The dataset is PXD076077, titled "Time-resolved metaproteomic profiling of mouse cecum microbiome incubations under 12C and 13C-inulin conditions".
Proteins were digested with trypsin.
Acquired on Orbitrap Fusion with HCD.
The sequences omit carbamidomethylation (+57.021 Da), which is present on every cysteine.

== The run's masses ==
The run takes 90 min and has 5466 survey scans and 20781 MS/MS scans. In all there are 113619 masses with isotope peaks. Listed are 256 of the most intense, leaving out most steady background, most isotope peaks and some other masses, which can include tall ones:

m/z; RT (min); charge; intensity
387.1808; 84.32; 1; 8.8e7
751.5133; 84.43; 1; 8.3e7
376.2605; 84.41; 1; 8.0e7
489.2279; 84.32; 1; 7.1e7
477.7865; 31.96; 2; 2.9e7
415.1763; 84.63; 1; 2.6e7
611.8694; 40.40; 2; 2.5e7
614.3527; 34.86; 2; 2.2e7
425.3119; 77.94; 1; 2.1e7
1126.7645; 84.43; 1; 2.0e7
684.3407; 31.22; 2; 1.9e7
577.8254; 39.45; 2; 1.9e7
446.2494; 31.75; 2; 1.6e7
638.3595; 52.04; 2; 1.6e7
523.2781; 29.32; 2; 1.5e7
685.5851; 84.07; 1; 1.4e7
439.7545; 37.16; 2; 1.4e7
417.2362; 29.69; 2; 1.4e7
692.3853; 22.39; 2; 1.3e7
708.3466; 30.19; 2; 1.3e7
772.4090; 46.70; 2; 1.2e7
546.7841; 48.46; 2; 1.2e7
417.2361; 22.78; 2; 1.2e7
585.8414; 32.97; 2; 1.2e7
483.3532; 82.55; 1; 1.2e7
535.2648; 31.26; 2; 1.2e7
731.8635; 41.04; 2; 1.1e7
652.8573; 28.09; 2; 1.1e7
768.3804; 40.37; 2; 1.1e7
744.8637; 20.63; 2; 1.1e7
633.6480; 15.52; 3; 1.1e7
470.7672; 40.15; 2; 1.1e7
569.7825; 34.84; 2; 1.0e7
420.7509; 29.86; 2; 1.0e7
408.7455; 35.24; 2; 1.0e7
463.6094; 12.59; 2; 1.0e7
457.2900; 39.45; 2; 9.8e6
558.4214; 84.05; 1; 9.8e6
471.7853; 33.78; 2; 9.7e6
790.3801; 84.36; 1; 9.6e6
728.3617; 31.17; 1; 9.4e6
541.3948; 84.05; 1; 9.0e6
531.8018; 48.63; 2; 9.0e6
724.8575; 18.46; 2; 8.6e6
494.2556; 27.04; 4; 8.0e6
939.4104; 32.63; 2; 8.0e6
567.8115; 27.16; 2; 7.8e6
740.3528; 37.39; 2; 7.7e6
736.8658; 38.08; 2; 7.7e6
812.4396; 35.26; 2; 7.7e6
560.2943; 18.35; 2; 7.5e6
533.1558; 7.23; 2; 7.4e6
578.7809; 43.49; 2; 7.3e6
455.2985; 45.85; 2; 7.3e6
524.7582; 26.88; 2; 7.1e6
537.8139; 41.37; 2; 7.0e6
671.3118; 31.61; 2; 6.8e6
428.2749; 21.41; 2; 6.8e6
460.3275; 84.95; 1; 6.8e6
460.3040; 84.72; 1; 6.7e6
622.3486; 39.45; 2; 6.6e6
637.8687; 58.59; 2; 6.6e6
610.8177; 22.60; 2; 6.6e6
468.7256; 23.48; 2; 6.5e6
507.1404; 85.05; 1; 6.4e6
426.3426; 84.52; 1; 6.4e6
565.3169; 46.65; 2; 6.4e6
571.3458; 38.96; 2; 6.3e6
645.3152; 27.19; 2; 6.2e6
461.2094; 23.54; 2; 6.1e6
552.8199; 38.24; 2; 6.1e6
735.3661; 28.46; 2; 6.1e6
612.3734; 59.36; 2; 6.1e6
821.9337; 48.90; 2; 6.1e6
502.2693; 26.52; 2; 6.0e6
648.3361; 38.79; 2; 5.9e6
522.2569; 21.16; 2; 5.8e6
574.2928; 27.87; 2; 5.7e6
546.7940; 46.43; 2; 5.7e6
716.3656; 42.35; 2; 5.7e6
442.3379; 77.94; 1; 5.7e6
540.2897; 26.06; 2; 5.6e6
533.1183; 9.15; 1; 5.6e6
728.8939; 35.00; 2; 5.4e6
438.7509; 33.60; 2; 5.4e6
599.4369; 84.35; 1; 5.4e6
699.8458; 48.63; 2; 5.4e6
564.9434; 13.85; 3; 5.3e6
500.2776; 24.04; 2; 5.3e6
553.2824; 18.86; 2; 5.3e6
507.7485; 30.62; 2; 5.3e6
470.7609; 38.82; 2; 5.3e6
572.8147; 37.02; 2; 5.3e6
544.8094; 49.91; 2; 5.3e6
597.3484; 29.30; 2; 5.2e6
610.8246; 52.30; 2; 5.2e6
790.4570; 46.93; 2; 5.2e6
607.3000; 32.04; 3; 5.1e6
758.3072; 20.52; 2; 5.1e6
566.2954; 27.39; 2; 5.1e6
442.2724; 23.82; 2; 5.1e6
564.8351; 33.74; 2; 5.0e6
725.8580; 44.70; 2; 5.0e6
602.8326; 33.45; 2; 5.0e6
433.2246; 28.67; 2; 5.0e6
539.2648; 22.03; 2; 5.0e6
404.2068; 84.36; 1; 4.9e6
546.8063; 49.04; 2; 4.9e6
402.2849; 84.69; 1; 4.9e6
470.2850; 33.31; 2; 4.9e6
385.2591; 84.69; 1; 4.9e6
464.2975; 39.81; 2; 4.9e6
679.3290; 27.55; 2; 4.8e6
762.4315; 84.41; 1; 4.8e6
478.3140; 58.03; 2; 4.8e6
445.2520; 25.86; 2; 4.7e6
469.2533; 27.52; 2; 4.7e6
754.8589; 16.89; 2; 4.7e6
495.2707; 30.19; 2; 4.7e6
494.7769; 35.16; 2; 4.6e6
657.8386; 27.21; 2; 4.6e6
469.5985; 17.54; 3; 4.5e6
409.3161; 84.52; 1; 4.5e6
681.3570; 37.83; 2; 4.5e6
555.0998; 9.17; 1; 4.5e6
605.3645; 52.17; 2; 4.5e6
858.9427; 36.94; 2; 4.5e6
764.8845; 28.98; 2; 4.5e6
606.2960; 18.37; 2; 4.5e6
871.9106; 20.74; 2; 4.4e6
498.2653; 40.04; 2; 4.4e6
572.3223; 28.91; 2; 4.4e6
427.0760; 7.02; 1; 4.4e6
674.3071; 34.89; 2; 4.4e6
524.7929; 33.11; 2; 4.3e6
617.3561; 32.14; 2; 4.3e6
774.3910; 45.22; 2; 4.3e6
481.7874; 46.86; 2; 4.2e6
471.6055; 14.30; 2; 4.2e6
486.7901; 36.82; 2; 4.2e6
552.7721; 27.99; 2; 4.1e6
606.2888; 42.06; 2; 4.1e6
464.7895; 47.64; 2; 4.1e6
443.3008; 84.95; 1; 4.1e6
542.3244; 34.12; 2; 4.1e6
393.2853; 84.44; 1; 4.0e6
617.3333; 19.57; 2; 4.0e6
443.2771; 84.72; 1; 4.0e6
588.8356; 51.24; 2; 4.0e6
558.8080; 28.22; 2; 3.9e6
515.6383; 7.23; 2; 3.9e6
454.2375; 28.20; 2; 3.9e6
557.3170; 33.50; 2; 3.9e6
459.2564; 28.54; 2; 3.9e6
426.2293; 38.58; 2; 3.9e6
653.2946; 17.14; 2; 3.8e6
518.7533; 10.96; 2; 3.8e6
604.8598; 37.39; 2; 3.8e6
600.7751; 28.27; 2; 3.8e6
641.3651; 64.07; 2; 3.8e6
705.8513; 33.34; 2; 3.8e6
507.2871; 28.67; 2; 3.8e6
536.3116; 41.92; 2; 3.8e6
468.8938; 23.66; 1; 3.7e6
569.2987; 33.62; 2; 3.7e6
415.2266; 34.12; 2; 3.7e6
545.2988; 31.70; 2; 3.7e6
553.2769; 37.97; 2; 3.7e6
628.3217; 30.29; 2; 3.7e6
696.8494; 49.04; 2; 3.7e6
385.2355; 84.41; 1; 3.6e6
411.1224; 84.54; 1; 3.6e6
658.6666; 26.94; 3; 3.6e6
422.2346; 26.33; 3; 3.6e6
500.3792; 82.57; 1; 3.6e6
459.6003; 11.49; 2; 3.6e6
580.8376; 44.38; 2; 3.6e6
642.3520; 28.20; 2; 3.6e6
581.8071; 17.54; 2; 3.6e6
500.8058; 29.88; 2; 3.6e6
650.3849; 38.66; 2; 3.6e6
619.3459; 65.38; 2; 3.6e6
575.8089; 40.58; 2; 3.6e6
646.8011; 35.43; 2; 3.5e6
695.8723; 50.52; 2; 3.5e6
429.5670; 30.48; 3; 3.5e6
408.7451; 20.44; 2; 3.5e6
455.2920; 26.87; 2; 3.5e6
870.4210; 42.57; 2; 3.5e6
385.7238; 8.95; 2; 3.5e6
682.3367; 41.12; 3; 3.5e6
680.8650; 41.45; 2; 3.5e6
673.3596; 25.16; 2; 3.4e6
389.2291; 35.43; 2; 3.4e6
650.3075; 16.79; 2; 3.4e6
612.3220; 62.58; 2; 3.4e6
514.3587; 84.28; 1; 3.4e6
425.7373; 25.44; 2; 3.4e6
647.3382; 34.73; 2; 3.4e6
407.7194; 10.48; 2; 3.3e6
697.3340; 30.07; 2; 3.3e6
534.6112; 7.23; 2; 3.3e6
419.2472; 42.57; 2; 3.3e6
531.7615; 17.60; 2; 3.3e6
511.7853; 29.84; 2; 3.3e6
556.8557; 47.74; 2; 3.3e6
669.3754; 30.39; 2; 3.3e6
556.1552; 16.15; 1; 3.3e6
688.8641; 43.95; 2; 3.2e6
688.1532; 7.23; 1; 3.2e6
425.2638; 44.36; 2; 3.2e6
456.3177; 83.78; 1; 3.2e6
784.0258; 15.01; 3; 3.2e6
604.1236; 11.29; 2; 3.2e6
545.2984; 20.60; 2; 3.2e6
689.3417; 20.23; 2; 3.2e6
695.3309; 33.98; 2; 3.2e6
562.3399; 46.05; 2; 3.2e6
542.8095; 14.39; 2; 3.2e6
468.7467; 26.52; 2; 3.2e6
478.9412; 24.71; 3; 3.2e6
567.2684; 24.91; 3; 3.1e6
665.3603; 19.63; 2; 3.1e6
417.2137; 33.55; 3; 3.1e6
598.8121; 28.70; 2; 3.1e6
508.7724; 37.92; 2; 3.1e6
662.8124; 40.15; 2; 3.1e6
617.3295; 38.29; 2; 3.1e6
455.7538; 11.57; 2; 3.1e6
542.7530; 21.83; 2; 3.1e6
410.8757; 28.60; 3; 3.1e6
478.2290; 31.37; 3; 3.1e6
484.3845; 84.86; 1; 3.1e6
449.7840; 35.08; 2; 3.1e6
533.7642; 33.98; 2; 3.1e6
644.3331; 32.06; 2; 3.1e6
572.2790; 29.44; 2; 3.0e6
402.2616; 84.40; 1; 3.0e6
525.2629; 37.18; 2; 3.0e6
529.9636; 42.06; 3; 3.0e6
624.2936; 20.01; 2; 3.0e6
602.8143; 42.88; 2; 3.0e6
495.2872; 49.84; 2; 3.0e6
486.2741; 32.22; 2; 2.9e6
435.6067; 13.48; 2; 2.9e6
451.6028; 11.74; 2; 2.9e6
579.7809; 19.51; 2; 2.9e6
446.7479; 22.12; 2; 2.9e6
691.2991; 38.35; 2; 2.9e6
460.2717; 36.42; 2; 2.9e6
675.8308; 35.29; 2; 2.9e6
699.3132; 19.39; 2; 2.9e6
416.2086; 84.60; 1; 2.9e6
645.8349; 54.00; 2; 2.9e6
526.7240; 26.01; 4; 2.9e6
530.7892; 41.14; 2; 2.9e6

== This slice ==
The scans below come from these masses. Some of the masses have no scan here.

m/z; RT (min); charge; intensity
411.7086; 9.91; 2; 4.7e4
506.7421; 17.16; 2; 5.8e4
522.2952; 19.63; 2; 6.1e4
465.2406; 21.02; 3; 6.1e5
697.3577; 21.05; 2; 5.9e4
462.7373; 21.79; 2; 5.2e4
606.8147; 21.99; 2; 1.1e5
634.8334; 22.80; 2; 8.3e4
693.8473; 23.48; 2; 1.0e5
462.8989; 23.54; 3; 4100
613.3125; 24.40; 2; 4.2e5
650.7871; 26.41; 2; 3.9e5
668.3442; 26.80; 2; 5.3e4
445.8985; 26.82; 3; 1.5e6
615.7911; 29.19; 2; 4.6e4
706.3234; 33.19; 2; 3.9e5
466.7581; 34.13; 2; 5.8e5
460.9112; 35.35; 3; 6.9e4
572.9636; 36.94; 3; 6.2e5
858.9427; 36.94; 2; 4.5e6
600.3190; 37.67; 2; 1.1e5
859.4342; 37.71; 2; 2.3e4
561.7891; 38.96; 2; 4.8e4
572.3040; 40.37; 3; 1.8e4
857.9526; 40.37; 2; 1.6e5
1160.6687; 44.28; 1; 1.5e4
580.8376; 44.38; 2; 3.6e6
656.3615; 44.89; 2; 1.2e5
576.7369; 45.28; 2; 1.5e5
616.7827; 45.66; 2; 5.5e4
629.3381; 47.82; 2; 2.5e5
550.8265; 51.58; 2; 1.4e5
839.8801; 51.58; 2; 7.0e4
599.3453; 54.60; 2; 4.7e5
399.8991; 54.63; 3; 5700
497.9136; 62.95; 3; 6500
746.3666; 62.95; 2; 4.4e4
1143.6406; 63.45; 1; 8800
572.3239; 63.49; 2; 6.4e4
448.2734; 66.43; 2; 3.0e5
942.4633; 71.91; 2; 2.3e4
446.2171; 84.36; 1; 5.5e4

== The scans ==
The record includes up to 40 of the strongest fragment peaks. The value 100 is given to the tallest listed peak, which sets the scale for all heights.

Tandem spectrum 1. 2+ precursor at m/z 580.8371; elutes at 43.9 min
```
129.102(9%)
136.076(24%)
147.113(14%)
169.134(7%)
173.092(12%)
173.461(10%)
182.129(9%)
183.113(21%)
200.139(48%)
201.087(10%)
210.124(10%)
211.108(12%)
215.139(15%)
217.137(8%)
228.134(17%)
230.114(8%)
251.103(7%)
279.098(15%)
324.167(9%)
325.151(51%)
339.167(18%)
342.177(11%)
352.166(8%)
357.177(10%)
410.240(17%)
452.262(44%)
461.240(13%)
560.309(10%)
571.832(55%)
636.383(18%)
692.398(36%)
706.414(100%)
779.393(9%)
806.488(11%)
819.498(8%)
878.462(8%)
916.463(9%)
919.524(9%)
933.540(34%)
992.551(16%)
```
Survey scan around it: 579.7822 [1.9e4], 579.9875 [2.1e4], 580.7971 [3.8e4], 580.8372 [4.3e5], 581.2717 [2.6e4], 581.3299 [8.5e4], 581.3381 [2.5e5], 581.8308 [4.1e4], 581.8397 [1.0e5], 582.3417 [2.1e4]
Assignment: QVNIPSYLVK - 90%
Peak annotations: [(147.113, "y_1"), (706.414, "y_6"), (819.498, "y_7"), (933.540, "y_8"), (228.134, "b_2"), (342.177, "b_3"), (129.102, "y_1-H2O"), (210.124, "b_2-H2O"), (211.108, "b_2-NH3"), (324.167, "b_3-H2O"), (325.151, "b_3-NH3"), (200.139, "a_2"), (571.832, "precursor-H2O^2"), (251.103, "int SY"), (461.240, "int IPSY"), (560.309, "int PSYLV"), (136.076, "imm(Y)")]

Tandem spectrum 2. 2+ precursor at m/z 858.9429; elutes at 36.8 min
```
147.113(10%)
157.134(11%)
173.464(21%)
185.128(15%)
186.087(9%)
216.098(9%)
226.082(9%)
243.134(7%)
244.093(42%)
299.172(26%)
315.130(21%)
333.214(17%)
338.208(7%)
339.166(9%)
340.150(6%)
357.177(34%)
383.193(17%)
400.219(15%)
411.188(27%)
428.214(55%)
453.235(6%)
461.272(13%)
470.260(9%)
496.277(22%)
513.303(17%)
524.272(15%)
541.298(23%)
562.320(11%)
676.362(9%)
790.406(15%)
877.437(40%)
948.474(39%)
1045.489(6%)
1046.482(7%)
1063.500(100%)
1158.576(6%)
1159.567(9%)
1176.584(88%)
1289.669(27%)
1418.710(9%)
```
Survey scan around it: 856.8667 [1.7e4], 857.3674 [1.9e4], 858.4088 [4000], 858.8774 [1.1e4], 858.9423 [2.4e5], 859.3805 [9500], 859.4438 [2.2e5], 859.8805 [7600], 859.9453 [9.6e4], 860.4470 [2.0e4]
Assignment: LANEILDASNNTGASVK - 99%
Peak annotations: [(147.113, "y_1"), (333.214, "y_3"), (461.272, "y_5"), (562.320, "y_6"), (676.362, "y_7"), (790.406, "y_8"), (877.437, "y_9"), (948.474, "y_10"), (1063.500, "y_11"), (1176.584, "y_12"), (1289.669, "y_13"), (1418.710, "y_14"), (185.128, "b_2"), (299.172, "b_3"), (428.214, "b_4"), (541.298, "b_5"), (1045.489, "y_11-H2O"), (1046.482, "y_11-NH3"), (1158.576, "y_12-H2O"), (1159.567, "y_12-NH3"), (411.188, "b_4-NH3"), (524.272, "b_5-NH3"), (157.134, "a_2"), (400.219, "a_4"), (513.303, "a_5"), (186.087, "int AN"), (216.098, "int NT"), (226.082, "int NE-H2O"), (243.134, "int EI"), (244.093, "int NE"), (315.130, "int ANE"), (339.166, "int NEI-H2O"), (357.177, "int NEI"), (470.260, "int NEIL")]

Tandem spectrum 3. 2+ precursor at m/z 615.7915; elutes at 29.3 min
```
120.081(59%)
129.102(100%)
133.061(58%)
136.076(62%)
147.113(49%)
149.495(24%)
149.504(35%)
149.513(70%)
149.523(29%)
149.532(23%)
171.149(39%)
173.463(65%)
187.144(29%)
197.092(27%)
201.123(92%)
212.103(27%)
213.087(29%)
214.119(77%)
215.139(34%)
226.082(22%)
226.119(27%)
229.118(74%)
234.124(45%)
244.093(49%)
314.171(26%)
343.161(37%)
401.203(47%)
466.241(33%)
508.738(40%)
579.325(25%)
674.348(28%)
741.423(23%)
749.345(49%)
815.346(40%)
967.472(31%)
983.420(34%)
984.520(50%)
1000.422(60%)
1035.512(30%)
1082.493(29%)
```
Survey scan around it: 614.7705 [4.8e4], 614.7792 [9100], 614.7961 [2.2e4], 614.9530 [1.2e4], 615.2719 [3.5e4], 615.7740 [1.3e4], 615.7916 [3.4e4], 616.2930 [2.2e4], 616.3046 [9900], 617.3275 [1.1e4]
Assignment: SIHQIFDEQN - 70%
Peak annotations: [(133.061, "y_1"), (201.123, "b_2"), (466.241, "b_4"), (579.325, "b_5"), (244.093, "y_2-NH3"), (120.081, "imm(F)")]

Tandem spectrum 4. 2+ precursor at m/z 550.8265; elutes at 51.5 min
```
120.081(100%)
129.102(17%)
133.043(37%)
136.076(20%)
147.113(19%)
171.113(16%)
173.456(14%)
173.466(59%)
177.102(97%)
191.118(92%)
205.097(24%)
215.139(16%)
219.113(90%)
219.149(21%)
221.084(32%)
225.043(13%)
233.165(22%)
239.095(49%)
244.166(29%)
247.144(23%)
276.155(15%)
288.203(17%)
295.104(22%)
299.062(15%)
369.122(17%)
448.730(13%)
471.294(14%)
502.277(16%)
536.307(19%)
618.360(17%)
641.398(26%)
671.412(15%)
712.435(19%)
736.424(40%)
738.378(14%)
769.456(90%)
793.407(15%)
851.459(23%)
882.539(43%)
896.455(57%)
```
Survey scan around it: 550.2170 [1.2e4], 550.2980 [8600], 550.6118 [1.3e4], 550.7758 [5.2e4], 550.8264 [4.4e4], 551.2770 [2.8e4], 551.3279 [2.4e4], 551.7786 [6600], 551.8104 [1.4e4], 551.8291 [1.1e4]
Assignment: AFLGAGINLPK - 99%
Peak annotations: [(147.113, "y_1"), (244.166, "y_2"), (471.294, "y_4"), (641.398, "y_6"), (712.435, "y_7"), (769.456, "y_8"), (882.539, "y_9"), (219.113, "b_2"), (129.102, "y_1-H2O"), (191.118, "a_2"), (171.113, "int LG"), (120.081, "imm(F)")]

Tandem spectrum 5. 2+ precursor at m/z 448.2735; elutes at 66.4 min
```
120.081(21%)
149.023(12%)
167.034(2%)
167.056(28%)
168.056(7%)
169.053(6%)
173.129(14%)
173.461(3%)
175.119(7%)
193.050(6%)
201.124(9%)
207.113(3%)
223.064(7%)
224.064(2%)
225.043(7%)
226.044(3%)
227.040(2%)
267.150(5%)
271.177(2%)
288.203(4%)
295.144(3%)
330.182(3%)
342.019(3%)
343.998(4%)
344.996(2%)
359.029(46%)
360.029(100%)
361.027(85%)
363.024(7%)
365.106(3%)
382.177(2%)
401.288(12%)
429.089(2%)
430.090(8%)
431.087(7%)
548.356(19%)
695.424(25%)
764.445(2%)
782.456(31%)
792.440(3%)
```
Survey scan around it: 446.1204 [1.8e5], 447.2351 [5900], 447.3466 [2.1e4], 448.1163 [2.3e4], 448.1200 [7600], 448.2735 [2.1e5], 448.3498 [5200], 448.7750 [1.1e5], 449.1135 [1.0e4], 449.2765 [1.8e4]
Assignment: SIFFLLR - 85%
Peak annotations: [(175.119, "y_1"), (288.203, "y_2"), (401.288, "y_3"), (548.356, "y_4"), (695.424, "y_5"), (201.124, "b_2"), (271.177, "y_2-NH3"), (330.182, "b_3-H2O"), (173.129, "a_2"), (120.081, "imm(F)")]

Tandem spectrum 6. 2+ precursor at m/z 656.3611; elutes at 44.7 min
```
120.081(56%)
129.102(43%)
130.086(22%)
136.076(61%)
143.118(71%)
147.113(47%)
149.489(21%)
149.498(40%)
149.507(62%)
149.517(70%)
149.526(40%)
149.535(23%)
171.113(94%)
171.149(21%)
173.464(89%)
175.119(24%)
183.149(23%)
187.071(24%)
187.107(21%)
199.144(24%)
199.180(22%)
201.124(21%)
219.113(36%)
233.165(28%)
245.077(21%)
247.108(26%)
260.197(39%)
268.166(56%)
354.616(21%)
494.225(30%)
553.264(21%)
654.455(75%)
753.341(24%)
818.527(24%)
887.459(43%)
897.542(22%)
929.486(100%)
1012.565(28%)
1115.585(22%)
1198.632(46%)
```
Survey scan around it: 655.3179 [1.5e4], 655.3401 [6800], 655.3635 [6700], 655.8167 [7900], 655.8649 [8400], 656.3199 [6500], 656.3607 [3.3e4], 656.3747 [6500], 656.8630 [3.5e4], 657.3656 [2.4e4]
Assignment: LGEDENPALILK - 99%
Peak annotations: [(147.113, "y_1"), (260.197, "y_2"), (654.455, "y_6"), (897.542, "y_8"), (1012.565, "y_9"), (1198.632, "y_11"), (171.113, "b_2"), (129.102, "y_1-H2O"), (130.086, "y_1-NH3"), (143.118, "a_2")]

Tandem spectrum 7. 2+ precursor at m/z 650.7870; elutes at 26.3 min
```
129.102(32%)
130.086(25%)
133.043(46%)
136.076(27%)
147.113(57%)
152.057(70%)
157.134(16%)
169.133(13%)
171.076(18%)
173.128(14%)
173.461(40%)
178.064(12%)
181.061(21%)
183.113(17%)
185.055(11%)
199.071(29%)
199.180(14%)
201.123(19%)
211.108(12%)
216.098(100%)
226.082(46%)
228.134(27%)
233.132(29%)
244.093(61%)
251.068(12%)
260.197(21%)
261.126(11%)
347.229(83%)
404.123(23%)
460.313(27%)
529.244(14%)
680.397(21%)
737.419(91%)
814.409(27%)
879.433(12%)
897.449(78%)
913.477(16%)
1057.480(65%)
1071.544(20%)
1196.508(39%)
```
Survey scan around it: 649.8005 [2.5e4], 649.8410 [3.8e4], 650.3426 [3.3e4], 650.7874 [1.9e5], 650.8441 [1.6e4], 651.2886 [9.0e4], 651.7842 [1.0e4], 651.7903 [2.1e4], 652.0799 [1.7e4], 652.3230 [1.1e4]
Assignment: NECCGGYISLK - 99%
Peak annotations: [(147.113, "y_1"), (260.197, "y_2"), (347.229, "y_3"), (460.313, "y_4"), (680.397, "y_6"), (737.419, "y_7"), (897.449, "y_8"), (1057.480, "y_9"), (529.244, "y_9^2"), (244.093, "b_2"), (404.123, "b_3"), (129.102, "y_1-H2O"), (130.086, "y_1-NH3"), (879.433, "y_8-H2O"), (226.082, "b_2-H2O"), (216.098, "a_2"), (173.128, "int IS-CO"), (183.113, "int IS-H2O"), (201.123, "int IS"), (133.043, "imm(C(cam))"), (136.076, "imm(Y)")]

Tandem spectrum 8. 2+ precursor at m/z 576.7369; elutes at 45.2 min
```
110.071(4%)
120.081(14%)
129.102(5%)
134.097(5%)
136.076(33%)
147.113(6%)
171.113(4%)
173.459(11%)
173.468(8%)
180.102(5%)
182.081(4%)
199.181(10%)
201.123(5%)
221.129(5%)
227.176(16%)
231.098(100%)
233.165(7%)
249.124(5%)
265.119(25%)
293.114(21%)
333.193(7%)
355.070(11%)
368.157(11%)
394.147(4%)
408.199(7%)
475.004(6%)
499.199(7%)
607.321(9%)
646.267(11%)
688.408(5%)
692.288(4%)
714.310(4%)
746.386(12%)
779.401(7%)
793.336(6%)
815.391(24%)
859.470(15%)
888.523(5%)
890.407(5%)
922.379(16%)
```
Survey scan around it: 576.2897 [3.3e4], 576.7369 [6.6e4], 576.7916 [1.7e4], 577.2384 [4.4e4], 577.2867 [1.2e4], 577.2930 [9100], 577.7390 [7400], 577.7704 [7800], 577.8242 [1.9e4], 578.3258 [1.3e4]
Assignment: TEHMFFEPD - 98%
Peak annotations: [(231.098, "b_2"), (368.157, "b_3"), (499.199, "b_4"), (646.267, "b_5"), (793.336, "b_6"), (922.379, "b_7"), (110.071, "imm(H)"), (120.081, "imm(F)")]

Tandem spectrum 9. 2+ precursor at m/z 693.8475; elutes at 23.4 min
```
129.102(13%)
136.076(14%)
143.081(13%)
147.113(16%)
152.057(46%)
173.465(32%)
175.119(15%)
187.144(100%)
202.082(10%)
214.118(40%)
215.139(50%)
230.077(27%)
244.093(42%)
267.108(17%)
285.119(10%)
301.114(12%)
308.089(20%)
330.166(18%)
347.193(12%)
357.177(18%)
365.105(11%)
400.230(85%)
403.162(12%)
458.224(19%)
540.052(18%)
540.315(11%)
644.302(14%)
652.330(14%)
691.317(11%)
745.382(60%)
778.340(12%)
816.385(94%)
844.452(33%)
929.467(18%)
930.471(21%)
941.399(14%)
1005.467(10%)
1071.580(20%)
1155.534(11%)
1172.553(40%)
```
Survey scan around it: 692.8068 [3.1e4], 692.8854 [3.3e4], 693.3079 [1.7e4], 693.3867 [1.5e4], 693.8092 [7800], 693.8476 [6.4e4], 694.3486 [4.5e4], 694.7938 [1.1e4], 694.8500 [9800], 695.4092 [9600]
Assignment: TIDQIATEDPQR - 99%
Peak annotations: [(175.119, "y_1"), (400.230, "y_3"), (644.302, "y_5"), (816.385, "y_7"), (929.467, "y_8"), (1172.553, "y_10"), (215.139, "b_2"), (330.166, "b_3"), (458.224, "b_4"), (1155.534, "y_10-NH3"), (187.144, "a_2"), (244.093, "int DQ"), (357.177, "int IDQ"), (930.471, "y_8 M+1")]
Looks chimeric with: AAAVNIVPNSTGAAK (2+, m/z 692.38): b_2 143.081, y_1 147.113, b_3 214.118, b_6 540.315, y_8 745.382, y_9 844.452, y_11 1071.580

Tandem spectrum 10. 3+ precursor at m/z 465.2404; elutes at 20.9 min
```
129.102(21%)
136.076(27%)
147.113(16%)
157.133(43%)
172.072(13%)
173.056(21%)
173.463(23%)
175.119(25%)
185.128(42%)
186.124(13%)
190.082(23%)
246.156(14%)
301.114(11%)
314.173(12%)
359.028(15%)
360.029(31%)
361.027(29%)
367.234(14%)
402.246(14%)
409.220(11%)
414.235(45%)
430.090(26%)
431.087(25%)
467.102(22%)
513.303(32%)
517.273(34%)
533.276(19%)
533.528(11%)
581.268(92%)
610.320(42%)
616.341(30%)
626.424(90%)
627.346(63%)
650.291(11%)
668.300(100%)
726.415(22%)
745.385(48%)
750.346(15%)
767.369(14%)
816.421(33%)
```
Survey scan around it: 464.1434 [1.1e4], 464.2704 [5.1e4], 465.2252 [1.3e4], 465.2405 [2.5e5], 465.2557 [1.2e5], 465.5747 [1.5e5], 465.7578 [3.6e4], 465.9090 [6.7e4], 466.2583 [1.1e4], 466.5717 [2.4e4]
Assignment: KGDIVNVSDGYAR - 99%
Peak annotations: [(175.119, "y_1"), (246.156, "y_2"), (409.220, "y_3"), (581.268, "y_5"), (668.300, "y_6"), (767.369, "y_7"), (186.124, "b_2"), (414.235, "b_4"), (513.303, "b_5"), (627.346, "b_6"), (726.415, "b_7"), (650.291, "y_6-H2O"), (750.346, "y_7-NH3"), (610.320, "b_6-NH3"), (173.056, "int GD"), (136.076, "imm(Y)")]

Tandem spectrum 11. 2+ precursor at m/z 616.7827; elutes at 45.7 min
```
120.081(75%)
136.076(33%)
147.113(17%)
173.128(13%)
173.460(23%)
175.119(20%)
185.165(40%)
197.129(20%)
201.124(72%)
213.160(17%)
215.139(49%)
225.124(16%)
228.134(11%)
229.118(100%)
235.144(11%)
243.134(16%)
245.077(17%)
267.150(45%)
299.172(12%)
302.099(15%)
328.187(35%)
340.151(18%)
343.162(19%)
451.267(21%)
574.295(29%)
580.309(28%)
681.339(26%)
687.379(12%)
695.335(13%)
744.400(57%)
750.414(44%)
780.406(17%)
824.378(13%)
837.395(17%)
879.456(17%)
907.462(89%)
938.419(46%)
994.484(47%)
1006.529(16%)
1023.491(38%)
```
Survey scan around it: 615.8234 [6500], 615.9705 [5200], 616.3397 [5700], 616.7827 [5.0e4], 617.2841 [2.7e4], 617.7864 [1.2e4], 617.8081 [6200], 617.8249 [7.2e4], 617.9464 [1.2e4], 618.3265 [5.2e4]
Assignment: FFNEEDYIR - 98%
Peak annotations: [(175.119, "y_1"), (451.267, "y_3"), (695.335, "y_5"), (824.378, "y_6"), (938.419, "y_7"), (267.150, "a_2"), (120.081, "imm(F)"), (136.076, "imm(Y)")]

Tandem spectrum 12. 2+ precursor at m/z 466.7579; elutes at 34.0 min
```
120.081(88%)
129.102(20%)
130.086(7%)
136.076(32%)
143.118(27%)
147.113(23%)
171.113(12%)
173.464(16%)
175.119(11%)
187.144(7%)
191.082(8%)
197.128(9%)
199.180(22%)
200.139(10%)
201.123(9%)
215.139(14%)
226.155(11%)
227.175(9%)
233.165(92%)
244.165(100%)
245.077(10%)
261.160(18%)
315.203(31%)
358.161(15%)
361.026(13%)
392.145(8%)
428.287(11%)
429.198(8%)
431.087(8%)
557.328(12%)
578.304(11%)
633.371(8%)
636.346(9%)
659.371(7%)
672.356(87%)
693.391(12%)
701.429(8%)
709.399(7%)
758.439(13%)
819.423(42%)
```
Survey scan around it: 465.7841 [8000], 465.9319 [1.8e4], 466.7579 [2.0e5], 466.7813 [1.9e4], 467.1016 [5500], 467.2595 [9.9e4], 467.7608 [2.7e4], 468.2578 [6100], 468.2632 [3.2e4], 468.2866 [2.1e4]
Assignment: IFDEIAPK - 50%; LFDEIAPK - 50%
Peak annotations for the leading candidate: [(147.113, "y_1"), (244.165, "y_2"), (315.203, "y_3"), (428.287, "y_4"), (557.328, "y_5"), (672.356, "y_6"), (819.423, "y_7"), (261.160, "b_2"), (129.102, "y_1-H2O"), (130.086, "y_1-NH3"), (226.155, "y_2-H2O"), (233.165, "a_2"), (245.077, "int DE"), (358.161, "int DEI"), (392.145, "int FDE"), (429.198, "int DEIA"), (120.081, "imm(F)")]

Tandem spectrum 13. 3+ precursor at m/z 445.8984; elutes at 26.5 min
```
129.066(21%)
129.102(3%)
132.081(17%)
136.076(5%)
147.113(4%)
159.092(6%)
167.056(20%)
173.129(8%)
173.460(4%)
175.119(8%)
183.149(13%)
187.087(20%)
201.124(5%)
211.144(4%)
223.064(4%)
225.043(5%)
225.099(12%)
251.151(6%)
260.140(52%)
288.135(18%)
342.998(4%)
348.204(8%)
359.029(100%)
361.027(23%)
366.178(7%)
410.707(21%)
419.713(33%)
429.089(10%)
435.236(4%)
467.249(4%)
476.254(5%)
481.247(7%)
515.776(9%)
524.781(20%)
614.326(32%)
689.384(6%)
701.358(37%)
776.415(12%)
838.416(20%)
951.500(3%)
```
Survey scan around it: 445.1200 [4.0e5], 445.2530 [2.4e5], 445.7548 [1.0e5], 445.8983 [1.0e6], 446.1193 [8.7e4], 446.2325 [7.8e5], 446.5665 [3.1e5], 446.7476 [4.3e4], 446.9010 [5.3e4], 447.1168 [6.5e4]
Assignment: TWPLHSPNVER - 99%
Peak annotations: [(175.119, "y_1"), (614.326, "y_5"), (701.358, "y_6"), (838.416, "y_7"), (419.713, "y_7^2"), (951.500, "y_8"), (476.254, "y_8^2"), (524.781, "y_9^2"), (288.135, "b_2"), (410.707, "y_7-H2O^2"), (467.249, "y_8-H2O^2"), (515.776, "y_9-H2O^2"), (260.140, "a_2"), (183.149, "int PL-CO"), (211.144, "int PL"), (225.099, "int HS"), (251.151, "int LH"), (348.204, "int PLH"), (435.236, "int PLHS"), (159.092, "imm(W)")]

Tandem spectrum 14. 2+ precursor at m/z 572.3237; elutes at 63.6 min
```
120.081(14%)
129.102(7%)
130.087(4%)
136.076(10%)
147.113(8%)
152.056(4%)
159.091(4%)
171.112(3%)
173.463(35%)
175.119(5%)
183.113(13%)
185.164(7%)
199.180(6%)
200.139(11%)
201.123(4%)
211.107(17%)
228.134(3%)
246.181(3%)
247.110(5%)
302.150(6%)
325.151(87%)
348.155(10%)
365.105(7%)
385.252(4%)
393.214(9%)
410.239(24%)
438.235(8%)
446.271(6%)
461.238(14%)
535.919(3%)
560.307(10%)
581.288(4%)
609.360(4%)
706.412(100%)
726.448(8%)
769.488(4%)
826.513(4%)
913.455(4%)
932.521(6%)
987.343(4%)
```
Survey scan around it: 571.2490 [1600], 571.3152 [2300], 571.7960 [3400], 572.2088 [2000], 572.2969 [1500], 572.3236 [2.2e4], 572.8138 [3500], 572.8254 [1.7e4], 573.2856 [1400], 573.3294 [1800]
Relative to scan 1, the neutral mass is about 17.03 Da lighter. Recurring here: that scan's y_1 and y_6. Moved by the same mass: scan 1's b_2 to 211.107, b_3 to 325.151.
Assignment: (pyro)-QVNIPSYLVK - 99%
Peak annotations: [(147.113, "y_1"), (246.181, "y_2"), (609.360, "y_5"), (706.412, "y_6"), (211.107, "b_2"), (325.151, "b_3"), (438.235, "b_4"), (129.102, "y_1-H2O"), (130.087, "y_1-NH3"), (183.113, "a_2"), (410.239, "a_4"), (200.139, "int NI-CO"), (228.134, "int NI"), (348.155, "int PSY"), (461.238, "int IPSY"), (560.307, "int PSYLV"), (136.076, "imm(Y)")]

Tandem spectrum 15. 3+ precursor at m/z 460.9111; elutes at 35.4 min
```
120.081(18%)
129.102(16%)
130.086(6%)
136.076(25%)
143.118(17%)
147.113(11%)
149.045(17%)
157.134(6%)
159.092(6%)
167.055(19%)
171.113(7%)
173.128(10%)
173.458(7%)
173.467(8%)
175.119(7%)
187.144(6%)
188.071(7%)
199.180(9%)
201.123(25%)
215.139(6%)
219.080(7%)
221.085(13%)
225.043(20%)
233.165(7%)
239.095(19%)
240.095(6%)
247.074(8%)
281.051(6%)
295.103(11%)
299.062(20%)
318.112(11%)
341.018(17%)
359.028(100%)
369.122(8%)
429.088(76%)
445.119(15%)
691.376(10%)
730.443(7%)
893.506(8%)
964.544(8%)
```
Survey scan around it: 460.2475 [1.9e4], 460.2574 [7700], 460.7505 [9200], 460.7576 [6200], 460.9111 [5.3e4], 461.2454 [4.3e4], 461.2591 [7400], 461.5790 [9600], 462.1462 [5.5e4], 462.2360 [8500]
Assignment: VADMAYDIINKK - 90%
Peak annotations: [(147.113, "y_1"), (730.443, "y_6"), (893.506, "y_7"), (964.544, "y_8"), (171.113, "b_2"), (129.102, "y_1-H2O"), (130.086, "y_1-NH3"), (143.118, "a_2"), (136.076, "imm(Y)")]

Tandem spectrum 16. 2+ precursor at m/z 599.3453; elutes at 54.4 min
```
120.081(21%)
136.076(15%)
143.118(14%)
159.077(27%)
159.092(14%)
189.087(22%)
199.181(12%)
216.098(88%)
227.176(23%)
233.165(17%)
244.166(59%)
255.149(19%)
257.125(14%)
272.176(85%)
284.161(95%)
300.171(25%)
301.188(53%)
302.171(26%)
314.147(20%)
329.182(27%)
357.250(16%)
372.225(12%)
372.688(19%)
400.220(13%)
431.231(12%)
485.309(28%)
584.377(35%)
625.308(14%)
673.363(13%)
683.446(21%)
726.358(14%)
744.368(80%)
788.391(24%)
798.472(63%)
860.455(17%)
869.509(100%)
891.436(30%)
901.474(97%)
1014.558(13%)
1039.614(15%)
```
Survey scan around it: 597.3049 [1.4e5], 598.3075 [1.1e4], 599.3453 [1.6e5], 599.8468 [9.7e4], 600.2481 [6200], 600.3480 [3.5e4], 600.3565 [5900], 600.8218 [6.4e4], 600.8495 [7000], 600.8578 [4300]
Assignment: TGGLGDVIGALPK - 98%
Peak annotations: [(244.166, "y_2"), (357.250, "y_3"), (485.309, "y_5"), (869.509, "y_9"), (1039.614, "y_11"), (159.077, "b_2"), (216.098, "b_3"), (329.182, "b_4"), (301.188, "a_4")]

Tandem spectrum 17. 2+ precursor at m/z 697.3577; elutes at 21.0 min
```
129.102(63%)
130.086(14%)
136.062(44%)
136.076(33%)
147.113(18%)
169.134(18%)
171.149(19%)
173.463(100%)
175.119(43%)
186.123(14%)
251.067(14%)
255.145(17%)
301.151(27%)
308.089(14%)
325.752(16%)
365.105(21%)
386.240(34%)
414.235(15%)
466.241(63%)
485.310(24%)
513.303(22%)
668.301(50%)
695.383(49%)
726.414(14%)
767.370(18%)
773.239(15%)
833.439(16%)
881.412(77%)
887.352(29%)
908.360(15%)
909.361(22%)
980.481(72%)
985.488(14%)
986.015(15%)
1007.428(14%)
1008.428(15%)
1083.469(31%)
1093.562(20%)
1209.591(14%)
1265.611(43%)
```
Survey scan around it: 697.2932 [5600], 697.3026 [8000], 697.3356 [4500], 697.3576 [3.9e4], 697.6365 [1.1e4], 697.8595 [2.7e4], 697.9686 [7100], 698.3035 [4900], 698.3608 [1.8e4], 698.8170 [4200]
The same neutral mass as scan 10, in a different charge state and at about the same time. Recurring here: that scan's b_2, b_4, b_5, b_7, y_1, y_6 and y_7.
Assignment: KGDIVNVSDGYAR - 99%
Peak annotations: [(175.119, "y_1"), (466.241, "y_4"), (668.301, "y_6"), (767.370, "y_7"), (881.412, "y_8"), (980.481, "y_9"), (1093.562, "y_10"), (1265.611, "y_12"), (186.123, "b_2"), (301.151, "b_3"), (414.235, "b_4"), (513.303, "b_5"), (726.414, "b_7"), (985.488, "b_10"), (386.240, "a_4"), (485.310, "a_5"), (136.076, "imm(Y)")]

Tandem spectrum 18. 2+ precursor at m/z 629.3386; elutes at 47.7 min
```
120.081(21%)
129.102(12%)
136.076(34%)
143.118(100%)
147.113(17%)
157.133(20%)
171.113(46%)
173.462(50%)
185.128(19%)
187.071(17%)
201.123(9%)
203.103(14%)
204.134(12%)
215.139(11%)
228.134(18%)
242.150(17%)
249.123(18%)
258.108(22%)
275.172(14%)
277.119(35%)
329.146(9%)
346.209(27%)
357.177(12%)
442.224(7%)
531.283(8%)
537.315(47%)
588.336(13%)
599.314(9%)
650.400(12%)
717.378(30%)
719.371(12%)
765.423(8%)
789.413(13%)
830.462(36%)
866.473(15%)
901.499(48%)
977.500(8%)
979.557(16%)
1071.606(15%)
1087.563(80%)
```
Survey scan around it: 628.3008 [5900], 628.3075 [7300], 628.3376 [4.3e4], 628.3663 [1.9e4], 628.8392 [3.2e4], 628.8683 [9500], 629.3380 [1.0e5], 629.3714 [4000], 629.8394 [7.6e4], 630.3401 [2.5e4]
Assignment: AVGEALEEIAAGK - 99%
Peak annotations: [(147.113, "y_1"), (204.134, "y_2"), (275.172, "y_3"), (346.209, "y_4"), (588.336, "y_6"), (717.378, "y_7"), (830.462, "y_8"), (901.499, "y_9"), (1087.563, "y_11"), (171.113, "b_2"), (228.134, "b_3"), (357.177, "b_4"), (129.102, "y_1-H2O"), (143.118, "a_2"), (157.133, "int AL-CO"), (185.128, "int AL"), (187.071, "int GE"), (258.108, "int GEA")]
Looks chimeric with: FELTDIPPAPR (2+, m/z 628.34): b_2 277.119, y_5 537.315, y_6 650.400, y_7 765.423, y_8 866.473, y_9 979.557

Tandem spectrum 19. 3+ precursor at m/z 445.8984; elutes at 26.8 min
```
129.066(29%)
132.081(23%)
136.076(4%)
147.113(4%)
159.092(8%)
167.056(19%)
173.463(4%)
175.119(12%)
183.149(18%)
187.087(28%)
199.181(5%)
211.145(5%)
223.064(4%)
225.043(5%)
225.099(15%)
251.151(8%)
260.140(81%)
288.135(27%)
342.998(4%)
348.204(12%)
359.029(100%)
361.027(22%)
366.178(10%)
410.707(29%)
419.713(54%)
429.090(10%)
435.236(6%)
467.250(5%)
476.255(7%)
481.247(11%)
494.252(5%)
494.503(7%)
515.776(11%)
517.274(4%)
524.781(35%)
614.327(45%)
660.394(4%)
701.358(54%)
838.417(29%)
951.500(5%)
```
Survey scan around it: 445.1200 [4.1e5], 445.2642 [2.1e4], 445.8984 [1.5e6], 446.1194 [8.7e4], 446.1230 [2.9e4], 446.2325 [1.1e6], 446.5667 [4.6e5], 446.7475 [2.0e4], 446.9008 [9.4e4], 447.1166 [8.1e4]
The same precursor as scan 13 and at about the same time. Recurring here: scan 13's y_1, y_5, y_6, y_7, y_7^2, y_8, y_8^2 and y_9^2.
Assignment: TWPLHSPNVER - 99%
Peak annotations: [(175.119, "y_1"), (517.274, "y_4"), (614.327, "y_5"), (701.358, "y_6"), (838.417, "y_7"), (419.713, "y_7^2"), (951.500, "y_8"), (476.255, "y_8^2"), (524.781, "y_9^2"), (288.135, "b_2"), (410.707, "y_7-H2O^2"), (467.250, "y_8-H2O^2"), (515.776, "y_9-H2O^2"), (260.140, "a_2"), (183.149, "int PL-CO"), (211.145, "int PL"), (225.099, "int HS"), (251.151, "int LH"), (348.204, "int PLH"), (435.236, "int PLHS"), (159.092, "imm(W)")]

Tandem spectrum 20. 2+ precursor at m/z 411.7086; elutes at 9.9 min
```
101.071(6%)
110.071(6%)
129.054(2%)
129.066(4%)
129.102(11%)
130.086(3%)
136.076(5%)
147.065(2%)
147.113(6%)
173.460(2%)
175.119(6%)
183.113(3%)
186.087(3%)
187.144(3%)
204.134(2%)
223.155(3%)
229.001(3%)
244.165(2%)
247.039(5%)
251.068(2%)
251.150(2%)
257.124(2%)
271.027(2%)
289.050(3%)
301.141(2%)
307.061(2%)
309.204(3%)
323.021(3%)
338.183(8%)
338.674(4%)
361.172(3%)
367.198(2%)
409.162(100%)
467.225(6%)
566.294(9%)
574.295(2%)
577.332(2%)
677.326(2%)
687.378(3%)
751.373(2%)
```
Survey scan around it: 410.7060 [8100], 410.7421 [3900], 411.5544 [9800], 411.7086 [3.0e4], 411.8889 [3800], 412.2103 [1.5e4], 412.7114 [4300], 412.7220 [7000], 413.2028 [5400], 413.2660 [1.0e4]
Assignment: AGQVEYR - 99%
Peak annotations: [(175.119, "y_1"), (338.183, "y_2"), (467.225, "y_3"), (566.294, "y_4"), (751.373, "y_6"), (129.066, "b_2"), (257.124, "b_3"), (677.326, "y_5-NH3"), (338.674, "y_5-H2O^2"), (101.071, "a_2"), (136.076, "imm(Y)")]

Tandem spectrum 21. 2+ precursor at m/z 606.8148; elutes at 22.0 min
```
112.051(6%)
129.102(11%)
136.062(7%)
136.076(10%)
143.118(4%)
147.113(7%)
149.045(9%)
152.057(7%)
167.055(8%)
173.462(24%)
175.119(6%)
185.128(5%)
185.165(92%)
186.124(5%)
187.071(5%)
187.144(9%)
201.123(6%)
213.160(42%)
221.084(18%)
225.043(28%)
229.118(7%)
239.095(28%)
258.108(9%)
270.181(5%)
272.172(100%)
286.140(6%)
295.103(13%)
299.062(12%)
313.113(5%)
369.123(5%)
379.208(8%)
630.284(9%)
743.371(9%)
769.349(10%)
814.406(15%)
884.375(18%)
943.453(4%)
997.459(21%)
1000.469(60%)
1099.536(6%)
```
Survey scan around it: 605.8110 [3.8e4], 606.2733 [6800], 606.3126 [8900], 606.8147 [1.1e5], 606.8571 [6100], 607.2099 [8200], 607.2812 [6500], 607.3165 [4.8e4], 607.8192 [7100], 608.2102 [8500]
Assignment: IVGEALNEDPR - 99%
Peak annotations: [(175.119, "y_1"), (272.172, "y_2"), (630.284, "y_5"), (743.371, "y_6"), (814.406, "y_7"), (943.453, "y_8"), (1000.469, "y_9"), (1099.536, "y_10"), (213.160, "b_2"), (270.181, "b_3"), (185.165, "a_2"), (185.128, "int AL"), (187.071, "int GE"), (258.108, "int GEA"), (286.140, "int VGE")]

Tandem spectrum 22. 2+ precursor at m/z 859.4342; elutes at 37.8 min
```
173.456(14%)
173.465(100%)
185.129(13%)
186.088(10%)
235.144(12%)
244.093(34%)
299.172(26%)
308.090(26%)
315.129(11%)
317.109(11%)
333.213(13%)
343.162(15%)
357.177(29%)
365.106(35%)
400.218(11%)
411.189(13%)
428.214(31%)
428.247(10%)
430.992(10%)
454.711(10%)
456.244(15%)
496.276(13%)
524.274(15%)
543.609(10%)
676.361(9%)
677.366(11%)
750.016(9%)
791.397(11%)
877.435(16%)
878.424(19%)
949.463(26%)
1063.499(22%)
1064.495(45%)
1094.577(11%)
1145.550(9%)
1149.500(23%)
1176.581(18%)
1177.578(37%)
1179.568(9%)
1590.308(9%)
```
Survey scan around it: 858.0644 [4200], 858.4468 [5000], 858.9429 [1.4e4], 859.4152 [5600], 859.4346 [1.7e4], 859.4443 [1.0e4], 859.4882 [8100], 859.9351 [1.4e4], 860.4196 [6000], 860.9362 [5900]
Against scan 2, the neutral mass is about 0.98 Da heavier. The peaks in common include that scan's b_2, b_3, b_4, y_3 and y_7. Shifted by that mass: that scan's y_8 to 791.397, y_9 to 878.424, y_10 to 949.463, y_11 to 1064.495, y_12 to 1177.578.
Assignment: LANEILDASN(deam)NTGASVK - 95%
Peak annotations: [(333.213, "y_3"), (676.361, "y_7"), (791.397, "y_8"), (878.424, "y_9"), (949.463, "y_10"), (1064.495, "y_11"), (1177.578, "y_12"), (185.129, "b_2"), (299.172, "b_3"), (428.214, "b_4"), (411.189, "b_4-NH3"), (524.274, "b_5-NH3"), (400.218, "a_4"), (315.129, "int ANE"), (317.109, "int SN(deam)N"), (357.177, "int NEI")]

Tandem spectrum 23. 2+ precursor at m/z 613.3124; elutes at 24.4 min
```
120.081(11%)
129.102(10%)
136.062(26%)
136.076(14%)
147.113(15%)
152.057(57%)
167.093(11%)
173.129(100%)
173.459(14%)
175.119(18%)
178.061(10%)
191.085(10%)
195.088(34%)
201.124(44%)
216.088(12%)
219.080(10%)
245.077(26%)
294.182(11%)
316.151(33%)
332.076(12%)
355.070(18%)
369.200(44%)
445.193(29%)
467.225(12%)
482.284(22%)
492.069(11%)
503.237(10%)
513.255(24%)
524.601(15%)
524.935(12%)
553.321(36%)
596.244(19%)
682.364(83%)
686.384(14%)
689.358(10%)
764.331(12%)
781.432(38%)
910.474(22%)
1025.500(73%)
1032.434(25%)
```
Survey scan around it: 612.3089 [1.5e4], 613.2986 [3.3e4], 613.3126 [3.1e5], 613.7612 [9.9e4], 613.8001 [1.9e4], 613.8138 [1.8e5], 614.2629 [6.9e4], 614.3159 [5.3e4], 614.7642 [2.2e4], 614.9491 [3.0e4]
Assignment: not identified

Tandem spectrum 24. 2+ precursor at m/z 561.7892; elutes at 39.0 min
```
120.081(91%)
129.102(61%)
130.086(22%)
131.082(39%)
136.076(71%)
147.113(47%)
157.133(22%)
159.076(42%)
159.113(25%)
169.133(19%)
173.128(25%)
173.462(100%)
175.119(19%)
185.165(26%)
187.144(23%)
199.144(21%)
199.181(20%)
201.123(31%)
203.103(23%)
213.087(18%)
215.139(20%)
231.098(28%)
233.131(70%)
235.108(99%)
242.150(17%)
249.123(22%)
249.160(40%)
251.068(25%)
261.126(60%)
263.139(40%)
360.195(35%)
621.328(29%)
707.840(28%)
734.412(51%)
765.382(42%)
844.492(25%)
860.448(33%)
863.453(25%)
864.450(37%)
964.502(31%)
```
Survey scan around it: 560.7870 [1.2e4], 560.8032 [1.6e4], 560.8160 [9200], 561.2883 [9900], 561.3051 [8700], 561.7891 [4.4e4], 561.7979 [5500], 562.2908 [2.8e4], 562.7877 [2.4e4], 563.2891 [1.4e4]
Assignment: SATELLETMK - 99%
Peak annotations: [(147.113, "y_1"), (621.328, "y_5"), (734.412, "y_6"), (863.453, "y_7"), (964.502, "y_8"), (159.076, "b_2"), (129.102, "y_1-H2O"), (130.086, "y_1-NH3"), (261.126, "y_2-NH3"), (131.082, "a_2")]

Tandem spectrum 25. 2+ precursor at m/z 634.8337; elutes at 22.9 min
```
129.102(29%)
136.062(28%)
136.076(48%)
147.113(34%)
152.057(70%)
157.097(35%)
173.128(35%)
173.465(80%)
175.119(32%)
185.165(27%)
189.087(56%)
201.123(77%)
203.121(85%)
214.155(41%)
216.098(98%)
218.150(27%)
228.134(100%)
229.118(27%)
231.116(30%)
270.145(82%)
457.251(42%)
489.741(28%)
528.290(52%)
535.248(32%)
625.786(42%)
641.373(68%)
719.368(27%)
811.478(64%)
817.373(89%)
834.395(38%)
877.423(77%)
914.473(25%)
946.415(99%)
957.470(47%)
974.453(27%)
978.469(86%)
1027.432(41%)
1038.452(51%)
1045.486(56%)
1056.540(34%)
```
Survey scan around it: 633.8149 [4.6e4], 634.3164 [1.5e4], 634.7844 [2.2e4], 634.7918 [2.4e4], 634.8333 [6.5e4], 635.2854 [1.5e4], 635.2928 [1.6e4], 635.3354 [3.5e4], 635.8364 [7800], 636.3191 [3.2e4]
Assignment: SPDGTGIIAGGPAR - 90%
Peak annotations: [(175.119, "y_1"), (457.251, "y_5"), (528.290, "y_6"), (641.373, "y_7"), (811.478, "y_9"), (157.097, "a_2")]

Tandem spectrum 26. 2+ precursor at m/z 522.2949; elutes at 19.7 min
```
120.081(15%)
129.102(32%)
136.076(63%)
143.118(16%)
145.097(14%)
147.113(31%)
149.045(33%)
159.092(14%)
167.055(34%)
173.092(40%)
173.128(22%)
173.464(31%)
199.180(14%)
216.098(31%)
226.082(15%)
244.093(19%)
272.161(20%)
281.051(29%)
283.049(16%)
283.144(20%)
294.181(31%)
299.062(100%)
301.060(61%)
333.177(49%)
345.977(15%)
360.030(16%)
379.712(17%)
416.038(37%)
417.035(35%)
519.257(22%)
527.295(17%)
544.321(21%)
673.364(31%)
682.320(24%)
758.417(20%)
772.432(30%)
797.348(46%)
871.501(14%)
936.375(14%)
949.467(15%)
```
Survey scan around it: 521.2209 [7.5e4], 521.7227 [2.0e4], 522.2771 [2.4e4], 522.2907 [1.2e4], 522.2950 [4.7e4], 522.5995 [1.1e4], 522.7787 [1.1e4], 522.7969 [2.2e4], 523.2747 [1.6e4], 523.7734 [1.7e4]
Assignment: TAVVEGLAQR - 75%
Peak annotations: [(544.321, "y_5"), (673.364, "y_6"), (772.432, "y_7"), (871.501, "y_8"), (173.092, "b_2"), (272.161, "b_3"), (527.295, "y_5-NH3"), (145.097, "a_2")]

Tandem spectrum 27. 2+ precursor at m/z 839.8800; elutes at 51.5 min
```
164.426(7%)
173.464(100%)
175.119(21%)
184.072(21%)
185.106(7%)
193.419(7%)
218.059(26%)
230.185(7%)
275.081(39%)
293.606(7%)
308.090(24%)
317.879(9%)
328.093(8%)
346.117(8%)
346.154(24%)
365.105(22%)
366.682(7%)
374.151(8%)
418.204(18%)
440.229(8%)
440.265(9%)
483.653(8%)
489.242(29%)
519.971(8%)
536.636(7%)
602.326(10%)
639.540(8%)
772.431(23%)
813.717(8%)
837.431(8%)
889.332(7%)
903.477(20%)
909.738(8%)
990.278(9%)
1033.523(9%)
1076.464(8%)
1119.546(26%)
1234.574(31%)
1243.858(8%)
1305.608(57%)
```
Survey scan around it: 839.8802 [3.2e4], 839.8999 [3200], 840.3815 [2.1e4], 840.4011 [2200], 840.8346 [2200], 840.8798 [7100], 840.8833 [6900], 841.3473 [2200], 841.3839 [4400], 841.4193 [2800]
Assignment: GCGVSDAEMGILAGADR - 99%
Peak annotations: [(175.119, "y_1"), (418.204, "y_4"), (489.242, "y_5"), (602.326, "y_6"), (772.431, "y_8"), (903.477, "y_9"), (1305.608, "y_13"), (218.059, "b_2"), (275.081, "b_3"), (374.151, "b_4"), (346.154, "a_4")]

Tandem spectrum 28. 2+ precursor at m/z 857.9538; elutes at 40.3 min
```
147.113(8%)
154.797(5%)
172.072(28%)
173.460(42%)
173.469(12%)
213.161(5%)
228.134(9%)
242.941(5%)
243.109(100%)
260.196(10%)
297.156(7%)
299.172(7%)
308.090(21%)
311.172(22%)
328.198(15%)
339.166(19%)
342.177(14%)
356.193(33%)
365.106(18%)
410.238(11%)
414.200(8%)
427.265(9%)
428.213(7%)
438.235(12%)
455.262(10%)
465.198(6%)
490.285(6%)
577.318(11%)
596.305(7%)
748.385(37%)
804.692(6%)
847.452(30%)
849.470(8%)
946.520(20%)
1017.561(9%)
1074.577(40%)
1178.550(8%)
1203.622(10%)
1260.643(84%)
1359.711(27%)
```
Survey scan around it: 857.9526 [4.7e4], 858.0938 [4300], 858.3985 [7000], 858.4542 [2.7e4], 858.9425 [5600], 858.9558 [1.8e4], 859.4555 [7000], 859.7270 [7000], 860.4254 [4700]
Assignment: GNAIVGEGAVVGNSTELK - 99%
Peak annotations: [(147.113, "y_1"), (260.196, "y_2"), (490.285, "y_4"), (577.318, "y_5"), (748.385, "y_7"), (847.452, "y_8"), (946.520, "y_9"), (1017.561, "y_10"), (1074.577, "y_11"), (1203.622, "y_12"), (1260.643, "y_13"), (1359.711, "y_14"), (172.072, "b_2"), (243.109, "b_3"), (356.193, "b_4"), (455.262, "b_5"), (339.166, "b_4-NH3"), (438.235, "b_5-NH3"), (328.198, "a_4"), (427.265, "a_5"), (213.161, "int IV"), (228.134, "int GAV"), (299.172, "int NAI")]

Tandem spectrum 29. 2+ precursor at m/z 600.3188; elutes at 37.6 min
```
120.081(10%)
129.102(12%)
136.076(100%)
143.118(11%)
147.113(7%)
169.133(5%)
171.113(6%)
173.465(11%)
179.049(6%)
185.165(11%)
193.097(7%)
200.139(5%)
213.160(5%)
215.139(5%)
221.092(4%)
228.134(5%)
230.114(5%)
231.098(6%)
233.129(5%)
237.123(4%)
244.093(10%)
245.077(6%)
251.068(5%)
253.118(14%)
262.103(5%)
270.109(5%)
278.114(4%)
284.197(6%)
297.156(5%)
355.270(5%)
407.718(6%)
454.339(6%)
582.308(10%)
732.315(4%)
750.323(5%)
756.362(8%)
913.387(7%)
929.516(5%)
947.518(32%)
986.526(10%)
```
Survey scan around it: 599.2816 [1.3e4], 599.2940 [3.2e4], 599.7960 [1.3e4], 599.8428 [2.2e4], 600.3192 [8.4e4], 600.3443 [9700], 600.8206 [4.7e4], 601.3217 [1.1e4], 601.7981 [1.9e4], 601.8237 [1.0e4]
Assignment: KIIVDTYGGYA - 55%
Peak annotations: [(253.118, "y_2"), (355.270, "b_3"), (454.339, "b_4"), (947.518, "b_9"), (929.516, "b_9-H2O"), (185.165, "int IV-CO"), (193.097, "int YG-CO"), (213.160, "int IV"), (221.092, "int YG"), (278.114, "int YGG"), (136.076, "imm(Y)")]

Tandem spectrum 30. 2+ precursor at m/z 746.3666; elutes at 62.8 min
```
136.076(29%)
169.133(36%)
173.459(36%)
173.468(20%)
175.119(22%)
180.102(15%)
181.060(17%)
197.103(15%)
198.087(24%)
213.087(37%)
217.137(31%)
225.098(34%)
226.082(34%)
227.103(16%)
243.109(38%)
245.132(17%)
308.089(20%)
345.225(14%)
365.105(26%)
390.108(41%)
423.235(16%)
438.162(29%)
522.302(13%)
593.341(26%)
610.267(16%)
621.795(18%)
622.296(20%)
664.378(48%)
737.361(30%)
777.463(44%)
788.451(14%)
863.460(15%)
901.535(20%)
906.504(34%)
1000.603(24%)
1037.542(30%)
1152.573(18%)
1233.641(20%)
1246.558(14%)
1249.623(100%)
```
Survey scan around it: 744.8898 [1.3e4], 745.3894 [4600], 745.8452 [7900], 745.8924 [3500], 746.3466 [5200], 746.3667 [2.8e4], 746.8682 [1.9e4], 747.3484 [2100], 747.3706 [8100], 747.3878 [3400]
Assignment: QNPDMELAAVFTR - 99%
Peak annotations: [(175.119, "y_1"), (423.235, "y_3"), (522.302, "y_4"), (593.341, "y_5"), (664.378, "y_6"), (777.463, "y_7"), (906.504, "y_8"), (1037.542, "y_9"), (1152.573, "y_10"), (1249.623, "y_11"), (243.109, "b_2"), (225.098, "b_2-H2O"), (226.082, "b_2-NH3"), (438.162, "b_4-NH3"), (737.361, "precursor-H2O^2"), (213.087, "int PD")]

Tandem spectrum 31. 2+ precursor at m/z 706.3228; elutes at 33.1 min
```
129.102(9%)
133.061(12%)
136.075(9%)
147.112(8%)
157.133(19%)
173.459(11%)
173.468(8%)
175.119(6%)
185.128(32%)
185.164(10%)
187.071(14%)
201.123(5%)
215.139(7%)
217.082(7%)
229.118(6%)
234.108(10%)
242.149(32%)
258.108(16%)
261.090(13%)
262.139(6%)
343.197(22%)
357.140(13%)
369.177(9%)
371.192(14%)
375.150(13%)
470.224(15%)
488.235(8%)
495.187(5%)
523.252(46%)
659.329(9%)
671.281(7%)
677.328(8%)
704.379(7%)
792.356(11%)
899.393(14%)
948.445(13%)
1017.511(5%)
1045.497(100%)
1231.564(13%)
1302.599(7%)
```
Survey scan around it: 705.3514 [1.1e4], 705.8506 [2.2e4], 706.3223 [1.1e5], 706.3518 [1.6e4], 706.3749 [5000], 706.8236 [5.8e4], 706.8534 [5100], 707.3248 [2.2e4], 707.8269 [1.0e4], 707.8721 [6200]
Assignment: ASDTIISAASCTTN - 90%
Peak annotations: [(133.061, "y_1"), (234.108, "y_2"), (495.187, "y_4"), (375.150, "b_4"), (488.235, "b_5"), (217.082, "y_2-NH3"), (357.140, "b_4-H2O"), (470.224, "b_5-H2O")]

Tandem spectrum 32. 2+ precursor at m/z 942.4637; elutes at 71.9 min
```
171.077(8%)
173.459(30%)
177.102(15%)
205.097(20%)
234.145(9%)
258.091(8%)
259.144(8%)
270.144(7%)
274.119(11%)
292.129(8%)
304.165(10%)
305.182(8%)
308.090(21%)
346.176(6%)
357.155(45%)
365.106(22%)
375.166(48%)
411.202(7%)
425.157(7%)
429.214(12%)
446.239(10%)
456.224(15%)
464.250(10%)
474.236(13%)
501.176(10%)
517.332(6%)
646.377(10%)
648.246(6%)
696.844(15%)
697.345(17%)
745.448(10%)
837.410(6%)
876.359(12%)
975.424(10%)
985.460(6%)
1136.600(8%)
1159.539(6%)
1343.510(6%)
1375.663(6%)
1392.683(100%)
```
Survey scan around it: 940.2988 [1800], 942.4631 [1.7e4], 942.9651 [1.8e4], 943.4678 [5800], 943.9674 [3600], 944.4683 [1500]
Assignment: GFSTVPCNEFVEVLASK - 95%
Peak annotations: [(234.145, "y_2"), (305.182, "y_3"), (517.332, "y_5"), (646.377, "y_6"), (745.448, "y_7"), (1392.683, "y_12"), (696.844, "y_12^2"), (205.097, "b_2"), (292.129, "b_3"), (1375.663, "y_12-NH3"), (274.119, "b_3-H2O"), (375.166, "b_4-H2O"), (474.236, "b_5-H2O"), (177.102, "a_2"), (258.091, "int PC"), (501.176, "int PCNE"), (648.246, "int PCNEF"), (697.345, "y_12^2 M+1")]

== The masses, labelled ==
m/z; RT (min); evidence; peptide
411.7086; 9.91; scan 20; AGQVEYR
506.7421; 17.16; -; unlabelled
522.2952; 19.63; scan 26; TAVVEGLAQR (uncertain)
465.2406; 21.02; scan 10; KGDIVNVSDGYAR
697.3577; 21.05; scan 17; KGDIVNVSDGYAR
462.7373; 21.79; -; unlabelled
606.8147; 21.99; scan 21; IVGEALNEDPR
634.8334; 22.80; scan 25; SPDGTGIIAGGPAR
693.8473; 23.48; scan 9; TIDQIATEDPQR
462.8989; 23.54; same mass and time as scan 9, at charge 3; TIDQIATEDPQR
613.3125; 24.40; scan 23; unlabelled
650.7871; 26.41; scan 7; NECCGGYISLK
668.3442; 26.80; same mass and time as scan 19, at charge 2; TWPLHSPNVER
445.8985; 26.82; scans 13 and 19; TWPLHSPNVER
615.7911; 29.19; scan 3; SIHQIFDEQN (uncertain)
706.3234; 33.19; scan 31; ASDTIISAASCTTN
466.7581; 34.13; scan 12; IFDEIAPK (I or L uncertain)
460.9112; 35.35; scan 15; VADMAYDIINKK
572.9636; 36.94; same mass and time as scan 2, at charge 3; LANEILDASNNTGASVK
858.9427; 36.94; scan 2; LANEILDASNNTGASVK
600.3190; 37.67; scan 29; KIIVDTYGGYA (uncertain)
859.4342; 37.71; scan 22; LANEILDASN(deam)NTGASVK
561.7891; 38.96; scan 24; SATELLETMK
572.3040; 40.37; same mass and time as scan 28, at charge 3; GNAIVGEGAVVGNSTELK
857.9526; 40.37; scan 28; GNAIVGEGAVVGNSTELK
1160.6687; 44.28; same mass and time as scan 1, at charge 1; QVNIPSYLVK
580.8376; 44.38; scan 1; QVNIPSYLVK
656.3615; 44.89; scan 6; LGEDENPALILK
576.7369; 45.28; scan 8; TEHMFFEPD
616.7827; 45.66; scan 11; FFNEEDYIR
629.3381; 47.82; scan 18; AVGEALEEIAAGK
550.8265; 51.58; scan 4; AFLGAGINLPK
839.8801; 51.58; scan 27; GCGVSDAEMGILAGADR
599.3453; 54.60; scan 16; TGGLGDVIGALPK
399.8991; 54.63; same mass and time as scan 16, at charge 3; TGGLGDVIGALPK
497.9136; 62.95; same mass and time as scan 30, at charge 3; QNPDMELAAVFTR
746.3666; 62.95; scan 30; QNPDMELAAVFTR
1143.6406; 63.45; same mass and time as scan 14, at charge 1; (pyro)-QVNIPSYLVK
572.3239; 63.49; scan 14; (pyro)-QVNIPSYLVK
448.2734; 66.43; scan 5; SIFFLLR
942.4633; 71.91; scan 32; GFSTVPCNEFVEVLASK
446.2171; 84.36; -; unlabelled